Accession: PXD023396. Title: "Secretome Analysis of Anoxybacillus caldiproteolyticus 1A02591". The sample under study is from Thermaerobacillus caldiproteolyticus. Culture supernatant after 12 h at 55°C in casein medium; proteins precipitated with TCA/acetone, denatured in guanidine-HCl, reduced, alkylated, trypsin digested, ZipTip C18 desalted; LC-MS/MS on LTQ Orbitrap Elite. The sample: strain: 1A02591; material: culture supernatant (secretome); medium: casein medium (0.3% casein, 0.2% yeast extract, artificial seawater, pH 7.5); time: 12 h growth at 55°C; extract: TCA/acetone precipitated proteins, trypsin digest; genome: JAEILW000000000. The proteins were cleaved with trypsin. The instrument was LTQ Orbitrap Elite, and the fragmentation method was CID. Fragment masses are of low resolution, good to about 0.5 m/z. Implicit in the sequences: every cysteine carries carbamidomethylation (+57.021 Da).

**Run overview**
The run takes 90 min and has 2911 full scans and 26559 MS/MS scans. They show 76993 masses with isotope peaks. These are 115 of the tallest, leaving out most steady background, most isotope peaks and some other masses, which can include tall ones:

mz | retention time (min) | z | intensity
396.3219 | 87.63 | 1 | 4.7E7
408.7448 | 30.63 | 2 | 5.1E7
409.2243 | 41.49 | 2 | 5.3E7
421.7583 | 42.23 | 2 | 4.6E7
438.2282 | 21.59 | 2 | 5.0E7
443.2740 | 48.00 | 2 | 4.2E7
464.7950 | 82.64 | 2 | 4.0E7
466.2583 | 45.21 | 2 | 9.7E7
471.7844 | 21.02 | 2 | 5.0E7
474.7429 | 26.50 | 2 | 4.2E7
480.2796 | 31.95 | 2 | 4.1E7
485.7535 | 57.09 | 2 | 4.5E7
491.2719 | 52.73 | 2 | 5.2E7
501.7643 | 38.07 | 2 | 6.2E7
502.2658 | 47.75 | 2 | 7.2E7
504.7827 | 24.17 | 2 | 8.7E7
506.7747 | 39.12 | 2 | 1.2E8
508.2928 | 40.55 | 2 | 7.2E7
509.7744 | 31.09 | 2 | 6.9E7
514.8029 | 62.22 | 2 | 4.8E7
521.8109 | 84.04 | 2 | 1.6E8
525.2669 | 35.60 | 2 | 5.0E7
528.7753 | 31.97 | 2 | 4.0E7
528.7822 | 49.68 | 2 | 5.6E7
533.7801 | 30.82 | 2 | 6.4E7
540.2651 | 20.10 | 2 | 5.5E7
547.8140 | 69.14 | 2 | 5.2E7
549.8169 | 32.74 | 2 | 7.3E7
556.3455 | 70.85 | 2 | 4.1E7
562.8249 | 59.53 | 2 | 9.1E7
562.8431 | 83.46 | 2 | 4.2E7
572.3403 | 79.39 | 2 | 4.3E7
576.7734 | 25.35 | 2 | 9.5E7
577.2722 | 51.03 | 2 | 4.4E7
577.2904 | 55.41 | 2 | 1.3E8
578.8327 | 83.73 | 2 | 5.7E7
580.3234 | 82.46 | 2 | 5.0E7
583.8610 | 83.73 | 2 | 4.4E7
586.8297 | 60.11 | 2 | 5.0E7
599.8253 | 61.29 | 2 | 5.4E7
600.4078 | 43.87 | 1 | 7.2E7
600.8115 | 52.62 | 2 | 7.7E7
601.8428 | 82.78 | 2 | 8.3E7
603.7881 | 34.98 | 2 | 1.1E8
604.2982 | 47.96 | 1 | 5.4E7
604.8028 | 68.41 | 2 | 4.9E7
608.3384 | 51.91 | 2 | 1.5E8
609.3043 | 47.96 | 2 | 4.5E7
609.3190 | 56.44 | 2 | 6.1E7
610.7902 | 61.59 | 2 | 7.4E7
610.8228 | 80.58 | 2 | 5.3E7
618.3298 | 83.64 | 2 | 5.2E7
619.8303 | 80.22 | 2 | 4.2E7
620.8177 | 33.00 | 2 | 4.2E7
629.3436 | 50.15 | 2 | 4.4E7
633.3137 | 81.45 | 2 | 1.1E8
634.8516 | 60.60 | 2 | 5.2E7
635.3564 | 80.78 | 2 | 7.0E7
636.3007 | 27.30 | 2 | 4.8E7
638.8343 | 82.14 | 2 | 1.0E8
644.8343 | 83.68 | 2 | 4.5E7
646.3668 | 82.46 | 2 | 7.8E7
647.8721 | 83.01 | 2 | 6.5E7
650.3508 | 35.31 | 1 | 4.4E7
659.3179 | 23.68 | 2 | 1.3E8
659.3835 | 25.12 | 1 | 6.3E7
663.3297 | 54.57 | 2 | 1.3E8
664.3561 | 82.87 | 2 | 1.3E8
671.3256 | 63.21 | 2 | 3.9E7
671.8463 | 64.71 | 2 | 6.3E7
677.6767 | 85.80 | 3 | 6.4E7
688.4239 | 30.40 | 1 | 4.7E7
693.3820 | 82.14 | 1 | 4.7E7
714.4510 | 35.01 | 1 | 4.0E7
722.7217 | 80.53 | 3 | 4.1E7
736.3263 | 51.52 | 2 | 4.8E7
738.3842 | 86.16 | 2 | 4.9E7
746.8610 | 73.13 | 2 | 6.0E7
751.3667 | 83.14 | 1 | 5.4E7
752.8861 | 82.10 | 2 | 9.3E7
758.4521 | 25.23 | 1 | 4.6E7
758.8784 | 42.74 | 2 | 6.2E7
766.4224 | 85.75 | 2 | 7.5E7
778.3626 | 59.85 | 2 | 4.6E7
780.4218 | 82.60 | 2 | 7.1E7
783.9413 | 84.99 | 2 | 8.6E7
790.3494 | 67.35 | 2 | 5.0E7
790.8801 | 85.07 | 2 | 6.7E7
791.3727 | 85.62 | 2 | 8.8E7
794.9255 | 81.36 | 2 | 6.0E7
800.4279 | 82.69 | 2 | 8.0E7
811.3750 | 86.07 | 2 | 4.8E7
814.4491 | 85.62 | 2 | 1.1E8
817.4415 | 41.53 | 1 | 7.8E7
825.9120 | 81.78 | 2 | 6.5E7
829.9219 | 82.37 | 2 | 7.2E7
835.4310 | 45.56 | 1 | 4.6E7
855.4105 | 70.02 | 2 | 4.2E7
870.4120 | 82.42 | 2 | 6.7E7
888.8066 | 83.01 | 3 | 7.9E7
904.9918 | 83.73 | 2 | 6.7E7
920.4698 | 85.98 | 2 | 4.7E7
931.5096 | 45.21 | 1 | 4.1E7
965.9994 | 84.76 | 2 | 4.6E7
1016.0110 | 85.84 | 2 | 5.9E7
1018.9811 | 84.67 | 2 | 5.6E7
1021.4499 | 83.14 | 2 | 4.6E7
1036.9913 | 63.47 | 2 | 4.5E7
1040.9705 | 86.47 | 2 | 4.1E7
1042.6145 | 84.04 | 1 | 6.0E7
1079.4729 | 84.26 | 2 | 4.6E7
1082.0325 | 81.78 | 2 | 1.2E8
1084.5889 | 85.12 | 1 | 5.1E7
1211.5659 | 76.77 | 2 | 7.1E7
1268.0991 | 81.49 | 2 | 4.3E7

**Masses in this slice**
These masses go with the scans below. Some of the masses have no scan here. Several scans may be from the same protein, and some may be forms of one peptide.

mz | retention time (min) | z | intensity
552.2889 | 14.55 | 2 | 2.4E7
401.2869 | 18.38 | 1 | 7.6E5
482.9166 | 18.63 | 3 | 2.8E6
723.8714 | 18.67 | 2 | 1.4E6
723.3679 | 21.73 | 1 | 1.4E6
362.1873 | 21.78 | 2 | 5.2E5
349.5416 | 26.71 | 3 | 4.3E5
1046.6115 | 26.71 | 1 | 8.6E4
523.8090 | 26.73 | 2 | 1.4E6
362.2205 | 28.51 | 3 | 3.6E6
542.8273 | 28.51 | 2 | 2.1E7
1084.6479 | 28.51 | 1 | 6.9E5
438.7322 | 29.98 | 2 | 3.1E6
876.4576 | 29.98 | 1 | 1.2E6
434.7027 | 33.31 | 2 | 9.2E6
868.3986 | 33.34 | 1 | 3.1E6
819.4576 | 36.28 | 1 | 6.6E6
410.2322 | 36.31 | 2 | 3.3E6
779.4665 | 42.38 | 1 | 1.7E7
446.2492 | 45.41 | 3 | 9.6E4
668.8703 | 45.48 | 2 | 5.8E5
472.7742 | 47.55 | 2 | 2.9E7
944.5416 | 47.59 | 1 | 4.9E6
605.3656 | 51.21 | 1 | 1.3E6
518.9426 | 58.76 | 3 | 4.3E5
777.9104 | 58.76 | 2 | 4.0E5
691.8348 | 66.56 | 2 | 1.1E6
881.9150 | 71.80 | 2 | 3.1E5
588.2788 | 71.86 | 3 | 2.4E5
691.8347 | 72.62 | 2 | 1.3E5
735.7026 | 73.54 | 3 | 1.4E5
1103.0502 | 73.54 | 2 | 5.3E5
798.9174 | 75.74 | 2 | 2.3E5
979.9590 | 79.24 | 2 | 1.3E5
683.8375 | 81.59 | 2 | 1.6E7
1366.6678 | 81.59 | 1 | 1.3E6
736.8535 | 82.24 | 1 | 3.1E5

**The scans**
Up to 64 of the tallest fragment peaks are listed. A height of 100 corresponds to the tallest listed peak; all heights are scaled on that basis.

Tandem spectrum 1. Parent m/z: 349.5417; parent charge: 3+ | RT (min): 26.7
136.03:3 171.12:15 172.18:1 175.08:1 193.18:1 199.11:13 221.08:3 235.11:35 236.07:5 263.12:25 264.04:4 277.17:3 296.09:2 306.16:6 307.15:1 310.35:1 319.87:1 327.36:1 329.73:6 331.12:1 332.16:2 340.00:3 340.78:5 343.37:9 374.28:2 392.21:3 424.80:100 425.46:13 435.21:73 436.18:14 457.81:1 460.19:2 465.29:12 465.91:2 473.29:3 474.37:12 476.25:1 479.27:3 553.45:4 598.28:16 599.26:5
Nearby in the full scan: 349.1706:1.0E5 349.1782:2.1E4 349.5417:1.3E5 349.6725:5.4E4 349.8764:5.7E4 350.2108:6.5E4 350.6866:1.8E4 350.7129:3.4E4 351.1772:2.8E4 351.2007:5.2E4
Interpretation: VVTGHPIPAR (very high, 99%)
Source protein: UDP-glucose 4-epimerase (HNR31_001867, A0A7W0C0B8, Thermaerobacillus caldiproteolyticus)
Peak labels:
- y8(2+), 424.80
- a2, 171.12
- b2, 199.11
- y9-H2O(2+), 465.29
- y9(2+), 474.37
- y3, 343.37
- y5, 553.45
- y5(2+), 277.17
- y7(2+), 374.28

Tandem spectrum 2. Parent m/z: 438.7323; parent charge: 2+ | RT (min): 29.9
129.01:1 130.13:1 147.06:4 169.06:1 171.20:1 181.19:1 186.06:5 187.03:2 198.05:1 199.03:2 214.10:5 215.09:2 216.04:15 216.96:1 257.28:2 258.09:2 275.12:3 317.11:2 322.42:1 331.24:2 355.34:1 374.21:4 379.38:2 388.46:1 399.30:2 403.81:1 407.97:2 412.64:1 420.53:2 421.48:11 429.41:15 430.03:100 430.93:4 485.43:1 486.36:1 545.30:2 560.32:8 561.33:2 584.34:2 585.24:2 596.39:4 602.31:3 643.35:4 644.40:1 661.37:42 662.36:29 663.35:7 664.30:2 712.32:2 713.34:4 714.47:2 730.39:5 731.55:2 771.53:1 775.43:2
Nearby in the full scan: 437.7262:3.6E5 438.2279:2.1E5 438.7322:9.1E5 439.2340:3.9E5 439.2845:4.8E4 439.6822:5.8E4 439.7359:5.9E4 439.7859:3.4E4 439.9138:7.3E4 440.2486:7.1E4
Interpretation: TNTWVQK (very high, 99%)
Source protein: Oligopeptide transport system substrate-binding protein (HNR31_001697, A0A7W0BXU7, Thermaerobacillus caldiproteolyticus)
Peak labels:
- prec-H2O(2+), 430.03
- y5, 661.37
- b2, 216.04
- y4, 560.32
- b6, 730.39
- y3, 374.21
- b6-NH3, 713.34
- y5-H2O, 643.35
- y1, 147.06
- y2, 275.12
- b5, 602.31
- b3, 317.11
- y4 13C, 561.33
- b6-H2O, 712.32
- b2-NH3, 199.03
- b5-H2O, 584.34
- b6 13C, 731.55
- b6-NH3 13C, 714.47
- y5-H2O 13C, 644.40

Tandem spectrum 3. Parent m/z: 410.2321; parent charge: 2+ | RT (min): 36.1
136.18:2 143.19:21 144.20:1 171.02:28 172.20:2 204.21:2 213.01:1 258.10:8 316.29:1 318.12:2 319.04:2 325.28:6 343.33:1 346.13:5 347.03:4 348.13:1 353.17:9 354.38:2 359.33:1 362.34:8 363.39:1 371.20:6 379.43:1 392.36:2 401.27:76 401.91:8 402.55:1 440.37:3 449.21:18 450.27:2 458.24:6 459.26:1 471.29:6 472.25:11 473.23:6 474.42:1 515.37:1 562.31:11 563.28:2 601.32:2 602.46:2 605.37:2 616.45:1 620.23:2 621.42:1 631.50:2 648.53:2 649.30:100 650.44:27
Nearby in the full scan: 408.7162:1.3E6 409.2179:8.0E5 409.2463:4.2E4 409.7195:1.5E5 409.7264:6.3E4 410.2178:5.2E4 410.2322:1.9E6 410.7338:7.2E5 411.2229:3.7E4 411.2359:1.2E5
Interpretation: GISLSGTGK (very high, 99%)
Source protein: Small ribosomal subunit protein uS4 (rpsD, A0A7V9Z4C1, Thermaerobacillus caldiproteolyticus)
Peak labels:
- y7, 649.30
- prec-H2O(2+), 401.27
- b2, 171.02
- y7 13C, 650.44
- a2, 143.19
- y5, 449.21
- y6, 562.31
- b4-H2O, 353.17
- y4, 362.34
- b3, 258.10
- y7(2+), 325.28
- b4, 371.20
- b5, 458.24
- b5-H2O, 440.37
- y6 13C, 563.28
- y5 13C, 450.27
- y4 13C, 363.39
- b5 13C, 459.26

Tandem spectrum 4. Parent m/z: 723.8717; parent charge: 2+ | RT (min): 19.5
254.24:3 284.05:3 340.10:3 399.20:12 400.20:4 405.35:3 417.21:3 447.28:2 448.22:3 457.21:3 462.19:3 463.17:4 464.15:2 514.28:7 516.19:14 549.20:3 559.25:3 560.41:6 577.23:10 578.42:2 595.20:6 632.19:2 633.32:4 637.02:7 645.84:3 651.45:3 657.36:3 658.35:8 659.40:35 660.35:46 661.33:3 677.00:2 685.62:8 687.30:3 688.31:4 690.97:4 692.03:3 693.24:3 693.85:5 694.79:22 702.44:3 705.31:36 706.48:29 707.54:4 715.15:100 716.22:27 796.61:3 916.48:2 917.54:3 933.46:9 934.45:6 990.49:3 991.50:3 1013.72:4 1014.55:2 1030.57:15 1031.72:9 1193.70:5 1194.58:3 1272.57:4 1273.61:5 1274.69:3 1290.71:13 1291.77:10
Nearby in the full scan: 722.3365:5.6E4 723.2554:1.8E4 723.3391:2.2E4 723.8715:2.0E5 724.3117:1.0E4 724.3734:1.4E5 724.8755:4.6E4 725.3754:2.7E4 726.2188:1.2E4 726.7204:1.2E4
Interpretation: RPYPPGQHGPGQR (very high, 99%)
Source protein: Small ribosomal subunit protein uS4 (rpsD, A0A7V9Z4C1, Thermaerobacillus caldiproteolyticus)
Peak labels:
- prec-H2O(2+), 715.15
- y10, 1030.57
- y10(2+), 516.19
- y12, 1290.71
- b3-H2O, 399.20
- y12 13C, 1291.77
- y9 or b8, 933.46
- y10 13C, 1031.72
- y11, 1193.70
- y12-NH3, 1273.61
- y6-H2O, 633.32
- y11 13C, 1194.58
- b2, 254.24
- y4, 457.21
- b3, 417.21
- b9, 990.49
- y12(2+), 645.84
- y12-NH3 13C, 1274.69

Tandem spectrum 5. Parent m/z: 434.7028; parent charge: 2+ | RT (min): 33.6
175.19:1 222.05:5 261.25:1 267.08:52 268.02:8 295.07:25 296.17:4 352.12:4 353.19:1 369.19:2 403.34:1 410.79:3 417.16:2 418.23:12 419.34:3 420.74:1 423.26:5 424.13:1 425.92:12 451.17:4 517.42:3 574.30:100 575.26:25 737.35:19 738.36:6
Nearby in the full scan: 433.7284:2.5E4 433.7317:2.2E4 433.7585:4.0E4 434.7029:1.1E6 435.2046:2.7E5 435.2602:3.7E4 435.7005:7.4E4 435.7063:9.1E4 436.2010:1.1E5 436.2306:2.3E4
Interpretation: MYGVNER (very high, 99%)
Source protein: Small ribosomal subunit protein uS4 (rpsD, A0A7V9Z4C1, Thermaerobacillus caldiproteolyticus)
Peak labels:
- y5, 574.30
- a2, 267.08
- b2, 295.07
- y5 13C, 575.26
- y6, 737.35
- prec-H2O(2+), 425.92
- y3, 418.23
- y6 13C, 738.36
- a4, 423.26
- b3, 352.12
- b4, 451.17
- y4, 517.42
- y3 13C, 419.34
- y6(2+), 369.19
- b3 13C, 353.19
- y1, 175.19

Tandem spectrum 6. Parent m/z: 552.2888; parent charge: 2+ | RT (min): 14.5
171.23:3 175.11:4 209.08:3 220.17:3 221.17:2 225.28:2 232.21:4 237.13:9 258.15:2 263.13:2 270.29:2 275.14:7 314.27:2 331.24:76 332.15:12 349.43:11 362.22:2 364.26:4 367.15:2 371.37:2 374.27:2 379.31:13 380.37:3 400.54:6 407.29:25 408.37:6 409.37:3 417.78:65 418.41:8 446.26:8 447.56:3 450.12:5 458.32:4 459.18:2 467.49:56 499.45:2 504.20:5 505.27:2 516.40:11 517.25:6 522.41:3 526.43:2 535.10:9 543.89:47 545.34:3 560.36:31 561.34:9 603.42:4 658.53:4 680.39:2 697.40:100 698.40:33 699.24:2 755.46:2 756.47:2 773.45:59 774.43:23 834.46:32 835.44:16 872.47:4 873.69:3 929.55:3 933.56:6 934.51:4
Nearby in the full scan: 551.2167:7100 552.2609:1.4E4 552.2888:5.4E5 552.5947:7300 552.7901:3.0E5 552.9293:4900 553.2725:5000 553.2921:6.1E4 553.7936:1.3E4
Interpretation: unidentified

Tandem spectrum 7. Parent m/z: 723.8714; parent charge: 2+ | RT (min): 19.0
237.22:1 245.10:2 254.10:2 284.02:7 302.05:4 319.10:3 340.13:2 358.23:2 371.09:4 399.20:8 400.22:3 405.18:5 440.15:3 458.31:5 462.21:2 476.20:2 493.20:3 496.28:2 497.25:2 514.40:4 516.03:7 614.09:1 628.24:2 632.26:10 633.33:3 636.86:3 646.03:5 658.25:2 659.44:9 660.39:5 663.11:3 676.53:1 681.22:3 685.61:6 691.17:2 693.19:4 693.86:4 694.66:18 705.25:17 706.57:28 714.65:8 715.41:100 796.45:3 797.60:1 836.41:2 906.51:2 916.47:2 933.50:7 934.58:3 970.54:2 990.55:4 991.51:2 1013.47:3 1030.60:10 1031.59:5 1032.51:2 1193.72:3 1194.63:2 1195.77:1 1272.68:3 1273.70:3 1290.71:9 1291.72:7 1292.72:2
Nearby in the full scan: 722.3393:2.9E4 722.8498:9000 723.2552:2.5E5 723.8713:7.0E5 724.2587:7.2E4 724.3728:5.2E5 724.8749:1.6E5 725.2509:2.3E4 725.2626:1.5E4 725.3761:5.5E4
The same precursor as scan 4. The peaks in common include scan 4's b9, y10, y10(2+), y11, y12 and y12(2+).
Interpretation: RPYPPGQHGPGQR (very high, 99%)
Source protein: Small ribosomal subunit protein uS4 (rpsD, A0A7V9Z4C1, Thermaerobacillus caldiproteolyticus)
Peak labels:
- y10, 1030.60
- y12, 1290.71
- b3-H2O, 399.20
- prec-H2O(2+), 714.65
- y12 13C, 1291.72
- y10(2+), 516.03
- y12(2+), 646.03
- y10 13C, 1031.59
- b9, 990.55
- y11, 1193.72
- y12-NH3, 1273.70
- b12, 1272.68
- y10-NH3, 1013.47
- b7, 796.45
- b9 13C, 991.51
- y11 13C, 1194.63
- b7 13C, 797.60
- b2-NH3, 237.22

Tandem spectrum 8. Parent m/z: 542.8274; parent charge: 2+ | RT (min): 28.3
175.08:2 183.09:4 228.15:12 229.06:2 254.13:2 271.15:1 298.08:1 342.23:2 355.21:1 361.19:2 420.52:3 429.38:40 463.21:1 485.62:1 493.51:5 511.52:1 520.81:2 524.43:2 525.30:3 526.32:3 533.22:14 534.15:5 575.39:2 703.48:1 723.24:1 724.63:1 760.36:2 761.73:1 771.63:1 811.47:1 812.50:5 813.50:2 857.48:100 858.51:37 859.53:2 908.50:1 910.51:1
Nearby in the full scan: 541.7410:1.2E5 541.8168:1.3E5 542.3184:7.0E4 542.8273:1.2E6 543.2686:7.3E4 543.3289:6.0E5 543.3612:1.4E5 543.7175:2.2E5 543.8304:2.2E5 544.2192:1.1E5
Interpretation: VKPGQTISVR (very high, 99%)
Source protein: Small ribosomal subunit protein uS4 (rpsD, A0A7V9Z4C1, Thermaerobacillus caldiproteolyticus)
Peak labels:
- y8, 857.48
- y8(2+), 429.38
- y8 13C, 858.51
- b2, 228.15
- y9(2+), 493.51
- y7, 760.36
- y1, 175.08
- y3, 361.19
- b9, 910.51
- b8, 811.47

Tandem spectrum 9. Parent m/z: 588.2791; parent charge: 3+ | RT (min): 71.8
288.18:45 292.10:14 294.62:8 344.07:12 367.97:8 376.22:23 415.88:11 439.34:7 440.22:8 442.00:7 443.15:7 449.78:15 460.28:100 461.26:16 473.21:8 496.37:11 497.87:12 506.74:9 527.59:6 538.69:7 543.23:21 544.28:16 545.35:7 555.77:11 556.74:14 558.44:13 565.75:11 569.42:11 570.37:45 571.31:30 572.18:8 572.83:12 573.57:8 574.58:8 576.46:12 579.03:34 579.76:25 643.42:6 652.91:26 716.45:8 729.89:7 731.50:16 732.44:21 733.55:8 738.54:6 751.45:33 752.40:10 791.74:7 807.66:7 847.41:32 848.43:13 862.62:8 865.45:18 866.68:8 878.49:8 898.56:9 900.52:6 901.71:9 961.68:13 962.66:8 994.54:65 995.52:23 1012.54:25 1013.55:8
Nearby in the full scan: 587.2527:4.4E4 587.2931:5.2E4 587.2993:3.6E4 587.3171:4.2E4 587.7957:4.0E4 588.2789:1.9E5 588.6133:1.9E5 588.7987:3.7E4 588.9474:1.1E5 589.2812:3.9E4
Interpretation: EAVHPEAMFYQGDIR (very high, 99%)
Source protein: UDP-glucose 4-epimerase (HNR31_001867, A0A7W0C0B8, Thermaerobacillus caldiproteolyticus)
Peak labels:
- y4, 460.28
- b9-H2O, 994.54
- y5-H2O, 570.37
- y2, 288.18
- y6, 751.45
- b8-H2O, 847.41
- b9, 1012.54
- y6(2+), 376.22
- b9-H2O 13C, 995.52
- y12(2+), 732.44
- b8, 865.45
- y4 13C, 461.26
- y7(2+), 449.78
- b8-H2O 13C, 848.43
- b9-H2O(2+), 497.87
- y6 13C, 752.40
- y7, 898.56
- b9 13C, 1013.55
- b7(2+), 367.97
- y5(2+), 294.62
- b13(2+), 738.54
- b11-H2O(2+), 643.42

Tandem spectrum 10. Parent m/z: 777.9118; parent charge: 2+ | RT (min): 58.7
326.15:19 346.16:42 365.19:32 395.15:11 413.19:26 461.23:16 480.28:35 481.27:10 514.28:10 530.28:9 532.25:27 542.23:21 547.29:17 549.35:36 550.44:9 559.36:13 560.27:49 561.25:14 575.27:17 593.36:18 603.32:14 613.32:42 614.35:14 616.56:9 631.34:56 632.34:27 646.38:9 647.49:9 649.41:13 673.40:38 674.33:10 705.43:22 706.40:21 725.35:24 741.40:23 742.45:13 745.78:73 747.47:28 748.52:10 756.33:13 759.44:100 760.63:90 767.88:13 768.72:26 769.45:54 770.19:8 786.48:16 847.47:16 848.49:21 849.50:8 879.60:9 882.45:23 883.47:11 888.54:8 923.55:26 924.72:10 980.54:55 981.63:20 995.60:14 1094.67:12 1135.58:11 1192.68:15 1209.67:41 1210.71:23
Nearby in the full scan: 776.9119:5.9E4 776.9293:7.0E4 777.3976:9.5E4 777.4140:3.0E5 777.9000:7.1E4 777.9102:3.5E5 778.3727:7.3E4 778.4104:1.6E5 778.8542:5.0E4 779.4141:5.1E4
Interpretation: [Gln->pyro-Glu]-QLVNHGHILVDGNR (very high, 99%)
Source protein: Small ribosomal subunit protein uS4 (rpsD, A0A7V9Z4C1, Thermaerobacillus caldiproteolyticus)
Peak labels:
- y9, 980.54
- y5, 560.27
- y3, 346.16
- b11, 1209.67
- y6, 673.40
- b6, 632.34
- y8, 923.55
- b8, 882.45
- b11 13C, 1210.71
- a7, 741.40
- y9 13C, 981.63
- b5, 575.27
- a5, 547.29
- y7, 786.48
- y4, 461.23
- b11-NH3, 1192.68
- y5 13C, 561.25
- b9, 995.60
- y10(2+), 559.36
- b10, 1094.67
- b8 13C, 883.47
- y6 13C, 674.33
- y8 13C, 924.72
- y11(2+), 616.56

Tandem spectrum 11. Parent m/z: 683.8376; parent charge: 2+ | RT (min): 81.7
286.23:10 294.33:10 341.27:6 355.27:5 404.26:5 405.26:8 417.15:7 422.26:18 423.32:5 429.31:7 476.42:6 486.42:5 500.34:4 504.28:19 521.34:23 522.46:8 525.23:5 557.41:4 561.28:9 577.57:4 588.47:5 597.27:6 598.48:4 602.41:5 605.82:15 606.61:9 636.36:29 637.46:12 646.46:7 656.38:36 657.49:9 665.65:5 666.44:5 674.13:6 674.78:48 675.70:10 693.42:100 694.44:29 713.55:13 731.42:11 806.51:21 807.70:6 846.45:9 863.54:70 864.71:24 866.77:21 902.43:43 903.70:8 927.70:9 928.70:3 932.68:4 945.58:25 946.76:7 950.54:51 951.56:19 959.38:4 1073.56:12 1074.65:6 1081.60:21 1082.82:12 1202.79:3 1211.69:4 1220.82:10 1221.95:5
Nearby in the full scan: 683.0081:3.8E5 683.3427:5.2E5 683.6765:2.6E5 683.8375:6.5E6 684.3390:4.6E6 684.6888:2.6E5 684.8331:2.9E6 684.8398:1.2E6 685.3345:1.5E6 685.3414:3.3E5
Interpretation: GVEMSGLGDVQFK (very high, 99%)
Source protein: Oligopeptide transport system substrate-binding protein (HNR31_001697, A0A7W0BXU7, Thermaerobacillus caldiproteolyticus)
Peak labels:
- y6, 693.42
- y8, 863.54
- y9, 950.54
- prec-H2O(2+), 674.78
- b7-H2O, 656.38
- y5, 636.36
- y6 13C, 694.44
- b10, 945.58
- y8 13C, 864.71
- y4, 521.34
- y10, 1081.60
- y7, 806.51
- y9 13C, 951.56
- b5, 504.28
- y3, 422.26
- y11(2+), 605.82
- b11, 1073.56
- y5 13C, 637.46
- b8, 731.42
- b3, 286.23
- y2, 294.33
- b9, 846.45
- b6, 561.28
- b7-H2O 13C, 657.49
- y3-NH3, 405.26
- y4 13C, 522.46
- b4, 417.15
- b10 13C, 946.76
- b11 13C, 1074.65
- y7 13C, 807.70
- y3-H2O, 404.26
- y3 13C, 423.32
- y9-H2O, 932.68

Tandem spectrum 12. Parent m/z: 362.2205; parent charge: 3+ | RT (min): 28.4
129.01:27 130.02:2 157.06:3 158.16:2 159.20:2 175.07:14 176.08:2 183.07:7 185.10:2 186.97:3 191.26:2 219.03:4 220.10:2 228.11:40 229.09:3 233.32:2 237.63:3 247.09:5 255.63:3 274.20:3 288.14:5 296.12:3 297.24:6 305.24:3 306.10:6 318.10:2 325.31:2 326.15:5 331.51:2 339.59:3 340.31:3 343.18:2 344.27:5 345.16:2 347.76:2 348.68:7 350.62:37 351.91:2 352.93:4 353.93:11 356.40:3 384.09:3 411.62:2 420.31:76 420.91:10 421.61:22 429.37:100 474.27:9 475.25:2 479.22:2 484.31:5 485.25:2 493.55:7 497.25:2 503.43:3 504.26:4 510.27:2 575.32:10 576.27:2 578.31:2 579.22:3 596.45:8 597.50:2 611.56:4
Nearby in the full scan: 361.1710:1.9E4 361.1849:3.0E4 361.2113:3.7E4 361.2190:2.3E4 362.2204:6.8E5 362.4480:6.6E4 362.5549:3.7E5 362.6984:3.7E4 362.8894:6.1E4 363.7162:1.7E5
The same neutral mass as scan 8, in a different charge state and at about the same time. Shared peaks include that scan's b2, y1 and y8(2+).
Interpretation: VKPGQTISVR (very high, 99%)
Source protein: Small ribosomal subunit protein uS4 (rpsD, A0A7V9Z4C1, Thermaerobacillus caldiproteolyticus)
Peak labels:
- y8(2+), 429.37
- y8-H2O(2+), 420.31
- b2, 228.11
- y1, 175.07
- b7-H2O(2+), 353.93
- y5, 575.32
- y4, 474.27
- y5(2+), 288.14
- y2, 274.20
- y4 13C, 475.25
- b5, 510.27
- y5 13C, 576.27

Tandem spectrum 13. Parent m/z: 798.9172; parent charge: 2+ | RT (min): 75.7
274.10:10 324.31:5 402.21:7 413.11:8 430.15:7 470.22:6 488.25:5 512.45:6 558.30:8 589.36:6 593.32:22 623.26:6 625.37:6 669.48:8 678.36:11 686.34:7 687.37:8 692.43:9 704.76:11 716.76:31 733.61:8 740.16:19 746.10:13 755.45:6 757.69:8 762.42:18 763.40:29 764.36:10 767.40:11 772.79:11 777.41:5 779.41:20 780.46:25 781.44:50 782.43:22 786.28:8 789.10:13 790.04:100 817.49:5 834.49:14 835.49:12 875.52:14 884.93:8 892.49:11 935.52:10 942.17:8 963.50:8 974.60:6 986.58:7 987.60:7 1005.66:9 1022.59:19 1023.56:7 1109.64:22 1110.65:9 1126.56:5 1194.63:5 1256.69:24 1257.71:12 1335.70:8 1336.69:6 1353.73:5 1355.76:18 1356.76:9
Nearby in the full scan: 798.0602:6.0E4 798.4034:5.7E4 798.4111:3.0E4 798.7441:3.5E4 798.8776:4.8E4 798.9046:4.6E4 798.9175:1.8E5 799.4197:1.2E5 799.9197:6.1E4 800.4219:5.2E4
Interpretation: QIVFSSTAAVYGEPK (very high, 99%)
Source protein: UDP-glucose 4-epimerase (HNR31_001867, A0A7W0C0B8, Thermaerobacillus caldiproteolyticus)
Peak labels:
- prec-H2O(2+), 790.04
- y7 or b7, 763.40
- y12, 1256.69
- y11, 1109.64
- y5, 593.32
- y10, 1022.59
- y13, 1355.76
- y8 or b8, 834.49
- y12 13C, 1257.71
- y13(2+), 678.36
- y9, 935.52
- y11 13C, 1110.65
- y6, 692.43
- y13 13C, 1356.76
- b5-NH3, 558.30
- b13-H2O, 1335.70
- y13-H2O(2+), 669.48
- b10-H2O, 986.58
- y4, 430.15
- y10 13C, 1023.56
- b4-H2O, 470.22
- b4, 488.25
- b13, 1353.73
- b3-NH3, 324.31

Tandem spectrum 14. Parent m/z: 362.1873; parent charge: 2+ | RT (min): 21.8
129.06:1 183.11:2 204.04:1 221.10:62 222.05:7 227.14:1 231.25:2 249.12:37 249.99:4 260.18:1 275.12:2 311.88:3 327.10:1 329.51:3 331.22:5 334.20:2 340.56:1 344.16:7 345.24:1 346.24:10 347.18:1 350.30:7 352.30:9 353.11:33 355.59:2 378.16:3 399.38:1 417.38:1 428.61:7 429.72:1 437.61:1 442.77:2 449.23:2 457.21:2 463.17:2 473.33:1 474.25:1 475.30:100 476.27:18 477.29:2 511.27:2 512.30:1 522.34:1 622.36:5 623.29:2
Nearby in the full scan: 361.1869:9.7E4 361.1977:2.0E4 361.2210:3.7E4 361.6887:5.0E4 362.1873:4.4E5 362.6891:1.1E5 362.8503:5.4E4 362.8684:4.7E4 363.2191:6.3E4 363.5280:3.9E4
Interpretation: TFEAAGK (very high, 98%)
Source protein: Small ribosomal subunit protein uS4 (rpsD, A0A7V9Z4C1, Thermaerobacillus caldiproteolyticus)
Peak labels:
- y5, 475.30
- a2, 221.10
- b2, 249.12
- prec-H2O(2+), 353.11
- y5 13C, 476.27
- y4, 346.24
- a3, 350.30
- y6, 622.36
- y6(2+), 311.88
- b3, 378.16
- y5-H2O, 457.21
- y3, 275.12
- y6 13C, 623.29

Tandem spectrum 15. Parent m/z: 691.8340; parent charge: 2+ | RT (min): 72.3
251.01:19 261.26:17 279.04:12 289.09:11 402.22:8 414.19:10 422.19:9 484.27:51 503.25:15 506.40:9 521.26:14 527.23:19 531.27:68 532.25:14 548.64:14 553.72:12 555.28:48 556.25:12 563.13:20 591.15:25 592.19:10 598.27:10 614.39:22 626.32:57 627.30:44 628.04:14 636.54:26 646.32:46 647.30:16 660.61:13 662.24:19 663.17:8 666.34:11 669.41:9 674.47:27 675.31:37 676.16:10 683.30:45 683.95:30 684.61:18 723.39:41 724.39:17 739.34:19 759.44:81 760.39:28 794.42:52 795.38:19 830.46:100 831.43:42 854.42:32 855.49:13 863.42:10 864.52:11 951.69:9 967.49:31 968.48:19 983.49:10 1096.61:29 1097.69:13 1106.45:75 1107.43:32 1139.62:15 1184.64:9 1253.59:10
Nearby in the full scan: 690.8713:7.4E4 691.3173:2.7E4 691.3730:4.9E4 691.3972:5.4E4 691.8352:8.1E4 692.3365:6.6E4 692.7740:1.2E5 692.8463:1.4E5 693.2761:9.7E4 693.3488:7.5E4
Relative to scan 11, the neutral mass is about 15.99 Da heavier. The peaks in common include scan 11's y3, y4, y5 and y8.
Interpretation: GVEM[Oxidation]SGLGDVQFK (moderate, 70%)
Source protein: Oligopeptide transport system substrate-binding protein (HNR31_001697, A0A7W0BXU7, Thermaerobacillus caldiproteolyticus), if the peptide is right
Peak labels:
- prec-H2O(2+), 683.30
- y5, 636.54
- y4-H2O, 503.25
- y4, 521.26
- y8, 863.42
- y3, 422.19

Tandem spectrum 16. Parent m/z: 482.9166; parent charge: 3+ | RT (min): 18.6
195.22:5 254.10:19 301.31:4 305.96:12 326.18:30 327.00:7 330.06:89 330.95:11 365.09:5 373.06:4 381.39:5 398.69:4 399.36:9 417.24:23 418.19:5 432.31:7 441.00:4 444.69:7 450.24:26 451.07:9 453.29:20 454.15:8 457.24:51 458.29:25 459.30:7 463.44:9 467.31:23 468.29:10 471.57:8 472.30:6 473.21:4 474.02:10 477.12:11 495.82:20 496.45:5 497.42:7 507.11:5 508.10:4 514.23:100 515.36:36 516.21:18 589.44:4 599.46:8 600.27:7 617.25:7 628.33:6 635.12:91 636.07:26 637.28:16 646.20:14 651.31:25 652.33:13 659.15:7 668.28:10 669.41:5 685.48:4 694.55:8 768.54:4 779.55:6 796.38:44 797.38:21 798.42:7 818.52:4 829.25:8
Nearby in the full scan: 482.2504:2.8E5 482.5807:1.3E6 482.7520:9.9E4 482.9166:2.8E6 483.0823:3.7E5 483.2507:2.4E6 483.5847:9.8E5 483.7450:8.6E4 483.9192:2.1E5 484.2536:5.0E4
Same neutral mass as scan 4, at another charge. The peaks in common include that scan's b2, b3, y4 and y12(2+).
Interpretation: RPYPPGQHGPGQR (very high, 99%)
Source protein: Small ribosomal subunit protein uS4 (rpsD, A0A7V9Z4C1, Thermaerobacillus caldiproteolyticus)
Peak labels:
- y5 or b4, 514.23
- y4, 457.24
- b7, 796.38
- y6, 651.31
- y9(2+) or b8(2+), 467.31
- b3, 417.24
- b7 13C, 797.38
- b9(2+), 495.82
- b2, 254.10
- y12(2+), 646.20
- y6 13C, 652.33
- prec-H2O(3+), 477.12
- b6, 668.28
- b3 13C, 418.19
- b6 13C, 669.41

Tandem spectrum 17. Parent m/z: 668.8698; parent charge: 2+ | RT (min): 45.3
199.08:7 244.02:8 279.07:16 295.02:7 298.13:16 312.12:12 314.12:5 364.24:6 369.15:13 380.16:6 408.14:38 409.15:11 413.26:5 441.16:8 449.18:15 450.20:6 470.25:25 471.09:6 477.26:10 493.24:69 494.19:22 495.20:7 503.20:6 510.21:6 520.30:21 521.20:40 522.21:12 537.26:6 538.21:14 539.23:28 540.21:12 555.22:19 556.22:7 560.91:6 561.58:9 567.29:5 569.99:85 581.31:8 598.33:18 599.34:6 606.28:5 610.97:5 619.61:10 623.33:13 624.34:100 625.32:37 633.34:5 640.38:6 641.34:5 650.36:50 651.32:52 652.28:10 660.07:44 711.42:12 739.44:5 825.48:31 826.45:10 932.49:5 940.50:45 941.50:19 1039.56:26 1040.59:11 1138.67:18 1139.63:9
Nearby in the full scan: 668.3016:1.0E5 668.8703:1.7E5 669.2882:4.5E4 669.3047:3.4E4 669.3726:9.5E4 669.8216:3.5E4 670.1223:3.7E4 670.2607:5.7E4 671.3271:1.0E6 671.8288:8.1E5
Interpretation: VVVVDNLQTGHR (very high, 99%)
Source protein: UDP-glucose 4-epimerase (HNR31_001867, A0A7W0C0B8, Thermaerobacillus caldiproteolyticus)
Peak labels:
- y10(2+), 569.99
- y8, 940.50
- prec-H2O(2+), 660.07
- y7, 825.48
- y9, 1039.56
- y4, 470.25
- y9(2+), 520.30
- y8 13C, 941.50
- y10, 1138.67
- y5, 598.33
- b3, 298.13
- y3, 369.15
- y2, 312.12
- y6, 711.42
- y9 13C, 1040.59
- y11(2+), 619.61
- y7 13C, 826.45
- y10 13C, 1139.63
- y5-NH3, 581.31
- b2, 199.08
- y5 13C, 599.34
- y4 13C, 471.09
- y10-H2O(2+), 560.91
- y7(2+), 413.26
- b7, 739.44

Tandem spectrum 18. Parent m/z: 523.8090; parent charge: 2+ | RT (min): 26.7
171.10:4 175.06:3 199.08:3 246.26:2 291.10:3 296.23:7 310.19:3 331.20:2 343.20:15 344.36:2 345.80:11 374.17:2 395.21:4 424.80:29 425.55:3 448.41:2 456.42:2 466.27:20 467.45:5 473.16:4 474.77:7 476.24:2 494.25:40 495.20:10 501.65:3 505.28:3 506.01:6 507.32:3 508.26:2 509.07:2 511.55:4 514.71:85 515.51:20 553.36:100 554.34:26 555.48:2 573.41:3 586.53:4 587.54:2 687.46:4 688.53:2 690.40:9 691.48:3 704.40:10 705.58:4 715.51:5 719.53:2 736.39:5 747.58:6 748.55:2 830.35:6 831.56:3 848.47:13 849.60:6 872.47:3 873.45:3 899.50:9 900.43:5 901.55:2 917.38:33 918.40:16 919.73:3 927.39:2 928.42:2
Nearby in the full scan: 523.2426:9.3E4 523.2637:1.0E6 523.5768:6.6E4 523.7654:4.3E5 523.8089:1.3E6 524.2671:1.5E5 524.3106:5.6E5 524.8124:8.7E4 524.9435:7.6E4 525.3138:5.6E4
The same neutral mass as scan 1, at another charge and at about the same time. The peaks in common include scan 1's b2, y3, y5, y7(2+) and y8(2+).
Interpretation: VVTGHPIPAR (very high, 99%)
Source protein: UDP-glucose 4-epimerase (HNR31_001867, A0A7W0C0B8, Thermaerobacillus caldiproteolyticus)
Peak labels:
- y5, 553.36
- prec-H2O(2+), 514.71
- b5, 494.25
- y8(2+), 424.80
- y5 13C, 554.34
- a5, 466.27
- y3, 343.20
- y8, 848.47
- y6(2+), 345.80
- b7, 704.40
- b5 13C, 495.20
- y6, 690.40
- y8 13C, 849.60
- b7 13C, 705.58
- a2, 171.10
- y1, 175.06
- y6 13C, 691.48
- b6-H2O, 573.41
- b2, 199.08
- b9, 872.47
- y4, 456.42
- y7(2+), 374.17
- b5-H2O, 476.24

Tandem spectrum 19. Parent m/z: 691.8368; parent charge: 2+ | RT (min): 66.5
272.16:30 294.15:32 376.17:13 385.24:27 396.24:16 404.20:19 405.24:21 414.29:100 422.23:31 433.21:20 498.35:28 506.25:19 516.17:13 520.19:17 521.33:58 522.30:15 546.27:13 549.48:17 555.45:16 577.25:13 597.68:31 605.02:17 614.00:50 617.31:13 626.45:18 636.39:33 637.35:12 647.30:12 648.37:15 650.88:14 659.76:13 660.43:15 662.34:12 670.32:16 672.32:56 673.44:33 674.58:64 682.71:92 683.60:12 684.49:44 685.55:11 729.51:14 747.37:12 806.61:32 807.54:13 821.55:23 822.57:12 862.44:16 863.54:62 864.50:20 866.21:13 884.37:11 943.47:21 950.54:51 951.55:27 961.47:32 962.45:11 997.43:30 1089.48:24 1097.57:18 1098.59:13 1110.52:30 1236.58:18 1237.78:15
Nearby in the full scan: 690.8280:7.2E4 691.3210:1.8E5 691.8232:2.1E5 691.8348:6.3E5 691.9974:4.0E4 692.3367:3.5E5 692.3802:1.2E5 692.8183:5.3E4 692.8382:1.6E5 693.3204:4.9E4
Relative to scan 11, this peptide measures about 16.00 Da heavier. Shared peaks include that scan's y2, y3, y4, y5, y7, y8 and y9. Moved by the same mass: scan 11's b4 to 433.21, b5 to 520.19, b6 to 577.25, b8 to 747.37, b9 to 862.44.
Interpretation: GVEM[Oxidation]SGLGDVQFK (very high, 99%)
Source protein: Oligopeptide transport system substrate-binding protein (HNR31_001697, A0A7W0BXU7, Thermaerobacillus caldiproteolyticus)
Peak labels:
- prec-H2O(2+), 682.71
- y8, 863.54
- y4, 521.33
- b7-H2O, 672.32
- y9, 950.54
- y11(2+), 614.00
- y5, 636.39
- y7, 806.61
- y2, 294.15
- b10, 961.47
- y3, 422.23
- y9 13C, 951.55
- b11, 1089.48
- b10-H2O, 943.47
- a4 or y3-NH3, 405.24
- y8 13C, 864.50
- b4, 433.21
- y3-H2O or y7(2+), 404.20
- y10, 1097.57
- b12, 1236.58
- b5, 520.19
- y10(2+), 549.48
- b9, 862.44
- y4 13C, 522.30
- b12 13C, 1237.78
- y7 13C, 807.54
- b6, 577.25
- y10 13C, 1098.59
- b8, 747.37
- y5 13C, 637.35
- a7, 662.34
- b10 13C, 962.45

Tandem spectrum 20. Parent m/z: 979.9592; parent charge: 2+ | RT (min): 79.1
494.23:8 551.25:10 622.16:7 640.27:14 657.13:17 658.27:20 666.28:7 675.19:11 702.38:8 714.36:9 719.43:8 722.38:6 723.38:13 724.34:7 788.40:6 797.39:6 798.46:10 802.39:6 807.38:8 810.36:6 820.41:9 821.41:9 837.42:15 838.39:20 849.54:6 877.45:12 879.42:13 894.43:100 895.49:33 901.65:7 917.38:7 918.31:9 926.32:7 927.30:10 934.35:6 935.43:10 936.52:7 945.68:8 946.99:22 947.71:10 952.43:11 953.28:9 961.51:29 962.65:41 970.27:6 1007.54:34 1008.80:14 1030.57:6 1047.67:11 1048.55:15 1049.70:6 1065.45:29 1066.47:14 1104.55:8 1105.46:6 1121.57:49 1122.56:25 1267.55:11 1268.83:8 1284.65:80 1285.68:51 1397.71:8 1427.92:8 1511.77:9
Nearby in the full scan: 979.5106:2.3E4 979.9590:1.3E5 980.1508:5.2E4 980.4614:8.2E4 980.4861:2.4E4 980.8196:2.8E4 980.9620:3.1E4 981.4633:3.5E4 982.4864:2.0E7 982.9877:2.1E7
Interpretation: SGSESNIYNLGNGN[Deamidated]GFTVK (high, 90%); alternatively SGSESNIYNLGN[Deamidated]GNGFTVK (very low, 5%)
Too few site-determining ions to place the modification firmly.
Source protein: UDP-glucose 4-epimerase (HNR31_001867, A0A7W0C0B8, Thermaerobacillus caldiproteolyticus)
Peak labels (best match):
- y9, 894.43
- y12, 1284.65
- y12 13C, 1285.68
- y11, 1121.57
- y10, 1007.54
- y9 13C, 895.49
- b10, 1065.45
- b11, 1122.56
- b7-NH3, 658.27
- b8, 838.39
- y8, 837.42
- b10-NH3, 1048.55
- b10 13C, 1066.47
- y7, 723.38
- y9-NH3, 877.45
- b9, 952.43
- b7, 675.19
- b9-NH3, 935.43
- y5, 551.25
- y14, 1511.77
- b8-NH3, 821.41
- b8-H2O or y8-NH3, 820.41
- y13, 1397.71
- b11-H2O or y11-NH3, 1104.55
- y4, 494.23
- y6, 666.28
- y7 13C, 724.34
- b9-H2O, 934.35
- b10-NH3 13C, 1049.70
- a8, 810.36

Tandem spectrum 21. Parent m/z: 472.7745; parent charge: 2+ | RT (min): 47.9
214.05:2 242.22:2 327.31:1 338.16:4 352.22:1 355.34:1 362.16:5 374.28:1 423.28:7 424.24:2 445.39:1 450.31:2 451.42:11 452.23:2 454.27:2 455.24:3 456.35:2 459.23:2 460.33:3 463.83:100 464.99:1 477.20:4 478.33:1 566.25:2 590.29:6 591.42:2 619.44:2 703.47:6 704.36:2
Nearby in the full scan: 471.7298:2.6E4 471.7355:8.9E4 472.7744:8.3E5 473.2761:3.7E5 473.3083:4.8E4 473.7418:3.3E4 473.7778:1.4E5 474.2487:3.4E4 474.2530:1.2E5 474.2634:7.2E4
Interpretation: QLLIDSQK (high, 85%)
Source protein: Oligopeptide transport system substrate-binding protein (HNR31_001697, A0A7W0BXU7, Thermaerobacillus caldiproteolyticus)
Peak labels:
- prec-H2O(2+), 463.83
- b4-NH3, 451.42
- y5, 590.29
- y6, 703.47
- y3, 362.16
- b3-NH3, 338.16
- y4, 477.20
- y4-NH3, 460.33
- y6 13C, 704.36
- b4-NH3 13C, 452.23
- y5 13C, 591.42
- y4 13C, 478.33

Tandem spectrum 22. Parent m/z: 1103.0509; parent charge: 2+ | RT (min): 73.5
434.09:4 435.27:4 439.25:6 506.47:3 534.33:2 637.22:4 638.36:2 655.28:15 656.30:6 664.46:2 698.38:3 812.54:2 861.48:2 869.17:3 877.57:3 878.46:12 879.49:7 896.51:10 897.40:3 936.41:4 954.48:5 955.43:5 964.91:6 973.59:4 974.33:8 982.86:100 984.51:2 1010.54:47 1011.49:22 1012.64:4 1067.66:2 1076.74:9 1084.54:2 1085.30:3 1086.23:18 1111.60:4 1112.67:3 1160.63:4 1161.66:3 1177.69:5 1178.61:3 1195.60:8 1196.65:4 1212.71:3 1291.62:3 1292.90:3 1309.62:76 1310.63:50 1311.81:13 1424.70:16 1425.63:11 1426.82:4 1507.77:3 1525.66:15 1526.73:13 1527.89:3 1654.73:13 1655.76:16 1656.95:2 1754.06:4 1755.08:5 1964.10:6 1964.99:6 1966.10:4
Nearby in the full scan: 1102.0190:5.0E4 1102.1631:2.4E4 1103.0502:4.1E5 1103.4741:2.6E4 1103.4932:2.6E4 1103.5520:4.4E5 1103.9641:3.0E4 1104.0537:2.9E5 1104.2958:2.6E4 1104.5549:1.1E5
Interpretation: QIPIVETDPTTPTNTYGETK (very high, 99%)
Source protein: UDP-glucose 4-epimerase (HNR31_001867, A0A7W0C0B8, Thermaerobacillus caldiproteolyticus)
Peak labels:
- y18(2+), 982.86
- y12, 1309.62
- y12 13C, 1310.63
- y9, 1010.54
- y9 13C, 1011.49
- y15 13C, 1655.76
- y13, 1424.70
- y12(2+), 655.28
- y14, 1525.66
- y15, 1654.73
- y14 13C, 1526.73
- b8-H2O, 878.46
- y13 13C, 1425.63
- b8, 896.51
- b11, 1195.60
- y18, 1964.10
- y18 13C, 1964.99
- b11-H2O, 1177.69
- b4-NH3, 435.27
- y10, 1111.60
- b11 13C, 1196.65
- y16(2+), 877.57
- b8 13C, 897.40
- y11, 1212.71
- y6, 698.38
- y12-H2O, 1291.62
- y10 13C, 1112.67
- y7, 812.54
- b5-NH3, 534.33

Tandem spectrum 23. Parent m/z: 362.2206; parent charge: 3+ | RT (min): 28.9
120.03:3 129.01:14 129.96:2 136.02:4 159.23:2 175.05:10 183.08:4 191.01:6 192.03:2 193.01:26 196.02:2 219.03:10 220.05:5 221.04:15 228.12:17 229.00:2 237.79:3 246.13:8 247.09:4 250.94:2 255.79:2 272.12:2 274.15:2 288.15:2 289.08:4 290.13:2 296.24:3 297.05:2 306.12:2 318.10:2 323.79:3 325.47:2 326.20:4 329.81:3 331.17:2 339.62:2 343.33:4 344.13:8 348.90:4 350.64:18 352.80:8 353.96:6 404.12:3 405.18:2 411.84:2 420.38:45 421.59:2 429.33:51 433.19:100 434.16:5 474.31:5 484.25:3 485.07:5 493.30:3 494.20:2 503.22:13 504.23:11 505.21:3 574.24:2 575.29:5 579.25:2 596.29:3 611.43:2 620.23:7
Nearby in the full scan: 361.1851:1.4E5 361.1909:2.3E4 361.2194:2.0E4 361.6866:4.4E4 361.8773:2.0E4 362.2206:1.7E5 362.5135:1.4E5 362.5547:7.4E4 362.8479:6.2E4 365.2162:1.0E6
The same neutral mass as scan 8, in a different charge state. Shared peaks include scan 8's b2, y1 and y8(2+).
Interpretation: VKPGQTISVR (very high, 99%)
Source protein: Small ribosomal subunit protein uS4 (rpsD, A0A7V9Z4C1, Thermaerobacillus caldiproteolyticus)
Peak labels:
- y8(2+), 429.33
- y8-H2O(2+), 420.38
- b2, 228.12
- y1, 175.05
- y3-NH3, 344.13
- y5, 575.29
- y4, 474.31
- b6, 611.43

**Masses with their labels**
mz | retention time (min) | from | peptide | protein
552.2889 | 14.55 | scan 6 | unknown | -
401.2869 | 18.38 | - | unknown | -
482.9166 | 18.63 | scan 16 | RPYPPGQHGPGQR | rpsD
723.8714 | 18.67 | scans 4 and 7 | RPYPPGQHGPGQR | rpsD
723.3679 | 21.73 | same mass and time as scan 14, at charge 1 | TFEAAGK | rpsD
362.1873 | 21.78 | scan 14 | TFEAAGK | rpsD
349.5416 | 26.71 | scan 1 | VVTGHPIPAR | UDP-glucose 4-epimerase (A0A7W0C0B8)
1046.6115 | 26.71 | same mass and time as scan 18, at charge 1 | VVTGHPIPAR | UDP-glucose 4-epimerase (A0A7W0C0B8)
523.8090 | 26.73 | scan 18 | VVTGHPIPAR | UDP-glucose 4-epimerase (A0A7W0C0B8)
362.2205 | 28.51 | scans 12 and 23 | VKPGQTISVR | rpsD
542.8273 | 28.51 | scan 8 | VKPGQTISVR | rpsD
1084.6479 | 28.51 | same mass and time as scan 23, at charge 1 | VKPGQTISVR | rpsD
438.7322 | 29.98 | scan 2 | TNTWVQK | Oligopeptide transport system substrate-binding protein (A0A7W0BXU7)
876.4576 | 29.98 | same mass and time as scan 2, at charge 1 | TNTWVQK | Oligopeptide transport system substrate-binding protein (A0A7W0BXU7)
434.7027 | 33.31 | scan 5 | MYGVNER | rpsD
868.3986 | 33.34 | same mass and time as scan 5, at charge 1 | MYGVNER | rpsD
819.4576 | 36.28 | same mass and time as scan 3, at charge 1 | GISLSGTGK | rpsD
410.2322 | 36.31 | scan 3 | GISLSGTGK | rpsD
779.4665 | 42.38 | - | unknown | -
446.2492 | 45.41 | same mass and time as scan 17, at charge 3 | VVVVDNLQTGHR | UDP-glucose 4-epimerase (A0A7W0C0B8)
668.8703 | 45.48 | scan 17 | VVVVDNLQTGHR | UDP-glucose 4-epimerase (A0A7W0C0B8)
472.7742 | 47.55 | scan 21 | QLLIDSQK | Oligopeptide transport system substrate-binding protein (A0A7W0BXU7)
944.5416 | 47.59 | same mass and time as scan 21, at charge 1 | QLLIDSQK | Oligopeptide transport system substrate-binding protein (A0A7W0BXU7)
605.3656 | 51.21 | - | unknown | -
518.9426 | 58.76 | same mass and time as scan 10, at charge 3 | [Gln->pyro-Glu]-QLVNHGHILVDGNR | rpsD
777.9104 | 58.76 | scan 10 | [Gln->pyro-Glu]-QLVNHGHILVDGNR | rpsD
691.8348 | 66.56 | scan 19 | GVEM[Oxidation]SGLGDVQFK | Oligopeptide transport system substrate-binding protein (A0A7W0BXU7)
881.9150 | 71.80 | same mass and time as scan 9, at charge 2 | EAVHPEAMFYQGDIR | UDP-glucose 4-epimerase (A0A7W0C0B8)
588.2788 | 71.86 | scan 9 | EAVHPEAMFYQGDIR | UDP-glucose 4-epimerase (A0A7W0C0B8)
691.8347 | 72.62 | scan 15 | GVEM[Oxidation]SGLGDVQFK (uncertain) | Oligopeptide transport system substrate-binding protein (A0A7W0BXU7), if the peptide is right
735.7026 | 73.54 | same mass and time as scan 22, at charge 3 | QIPIVETDPTTPTNTYGETK | UDP-glucose 4-epimerase (A0A7W0C0B8)
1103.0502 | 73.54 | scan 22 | QIPIVETDPTTPTNTYGETK | UDP-glucose 4-epimerase (A0A7W0C0B8)
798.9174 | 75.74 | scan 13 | QIVFSSTAAVYGEPK | UDP-glucose 4-epimerase (A0A7W0C0B8)
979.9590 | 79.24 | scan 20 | SGSESNIYNLGNGN[Deamidated]GFTVK (site uncertain) | UDP-glucose 4-epimerase (A0A7W0C0B8)
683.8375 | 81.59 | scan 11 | GVEMSGLGDVQFK | Oligopeptide transport system substrate-binding protein (A0A7W0BXU7)
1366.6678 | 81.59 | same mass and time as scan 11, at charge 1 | GVEMSGLGDVQFK | Oligopeptide transport system substrate-binding protein (A0A7W0BXU7)
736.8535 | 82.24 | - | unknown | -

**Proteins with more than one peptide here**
- Scans 1, 9, 13, 17, 18, 20 and 22: 6 peptides of UDP-glucose 4-epimerase (HNR31_001867, A0A7W0C0B8, Thermaerobacillus caldiproteolyticus). These scans cover residues 26-52, 110-144, 240-258 and 266-275 of its 328 residues.
- Scans 2, 11, 19 and 21: 3 peptides of Oligopeptide transport system substrate-binding protein (HNR31_001697, A0A7W0BXU7, Thermaerobacillus caldiproteolyticus). These scans cover residues 482-489, 520-526 and 531-543 of its 548 residues. Scan 15 may belong here too.
- Scans 3, 4, 5, 7, 8, 10, 12, 14, 16 and 23: 6 peptides of Small ribosomal subunit protein uS4 (rpsD, A0A7V9Z4C1, Thermaerobacillus caldiproteolyticus). These scans cover residues 16-24, 29-41, 60-66, 71-77, 112-125 and 133-142 of its 200 residues.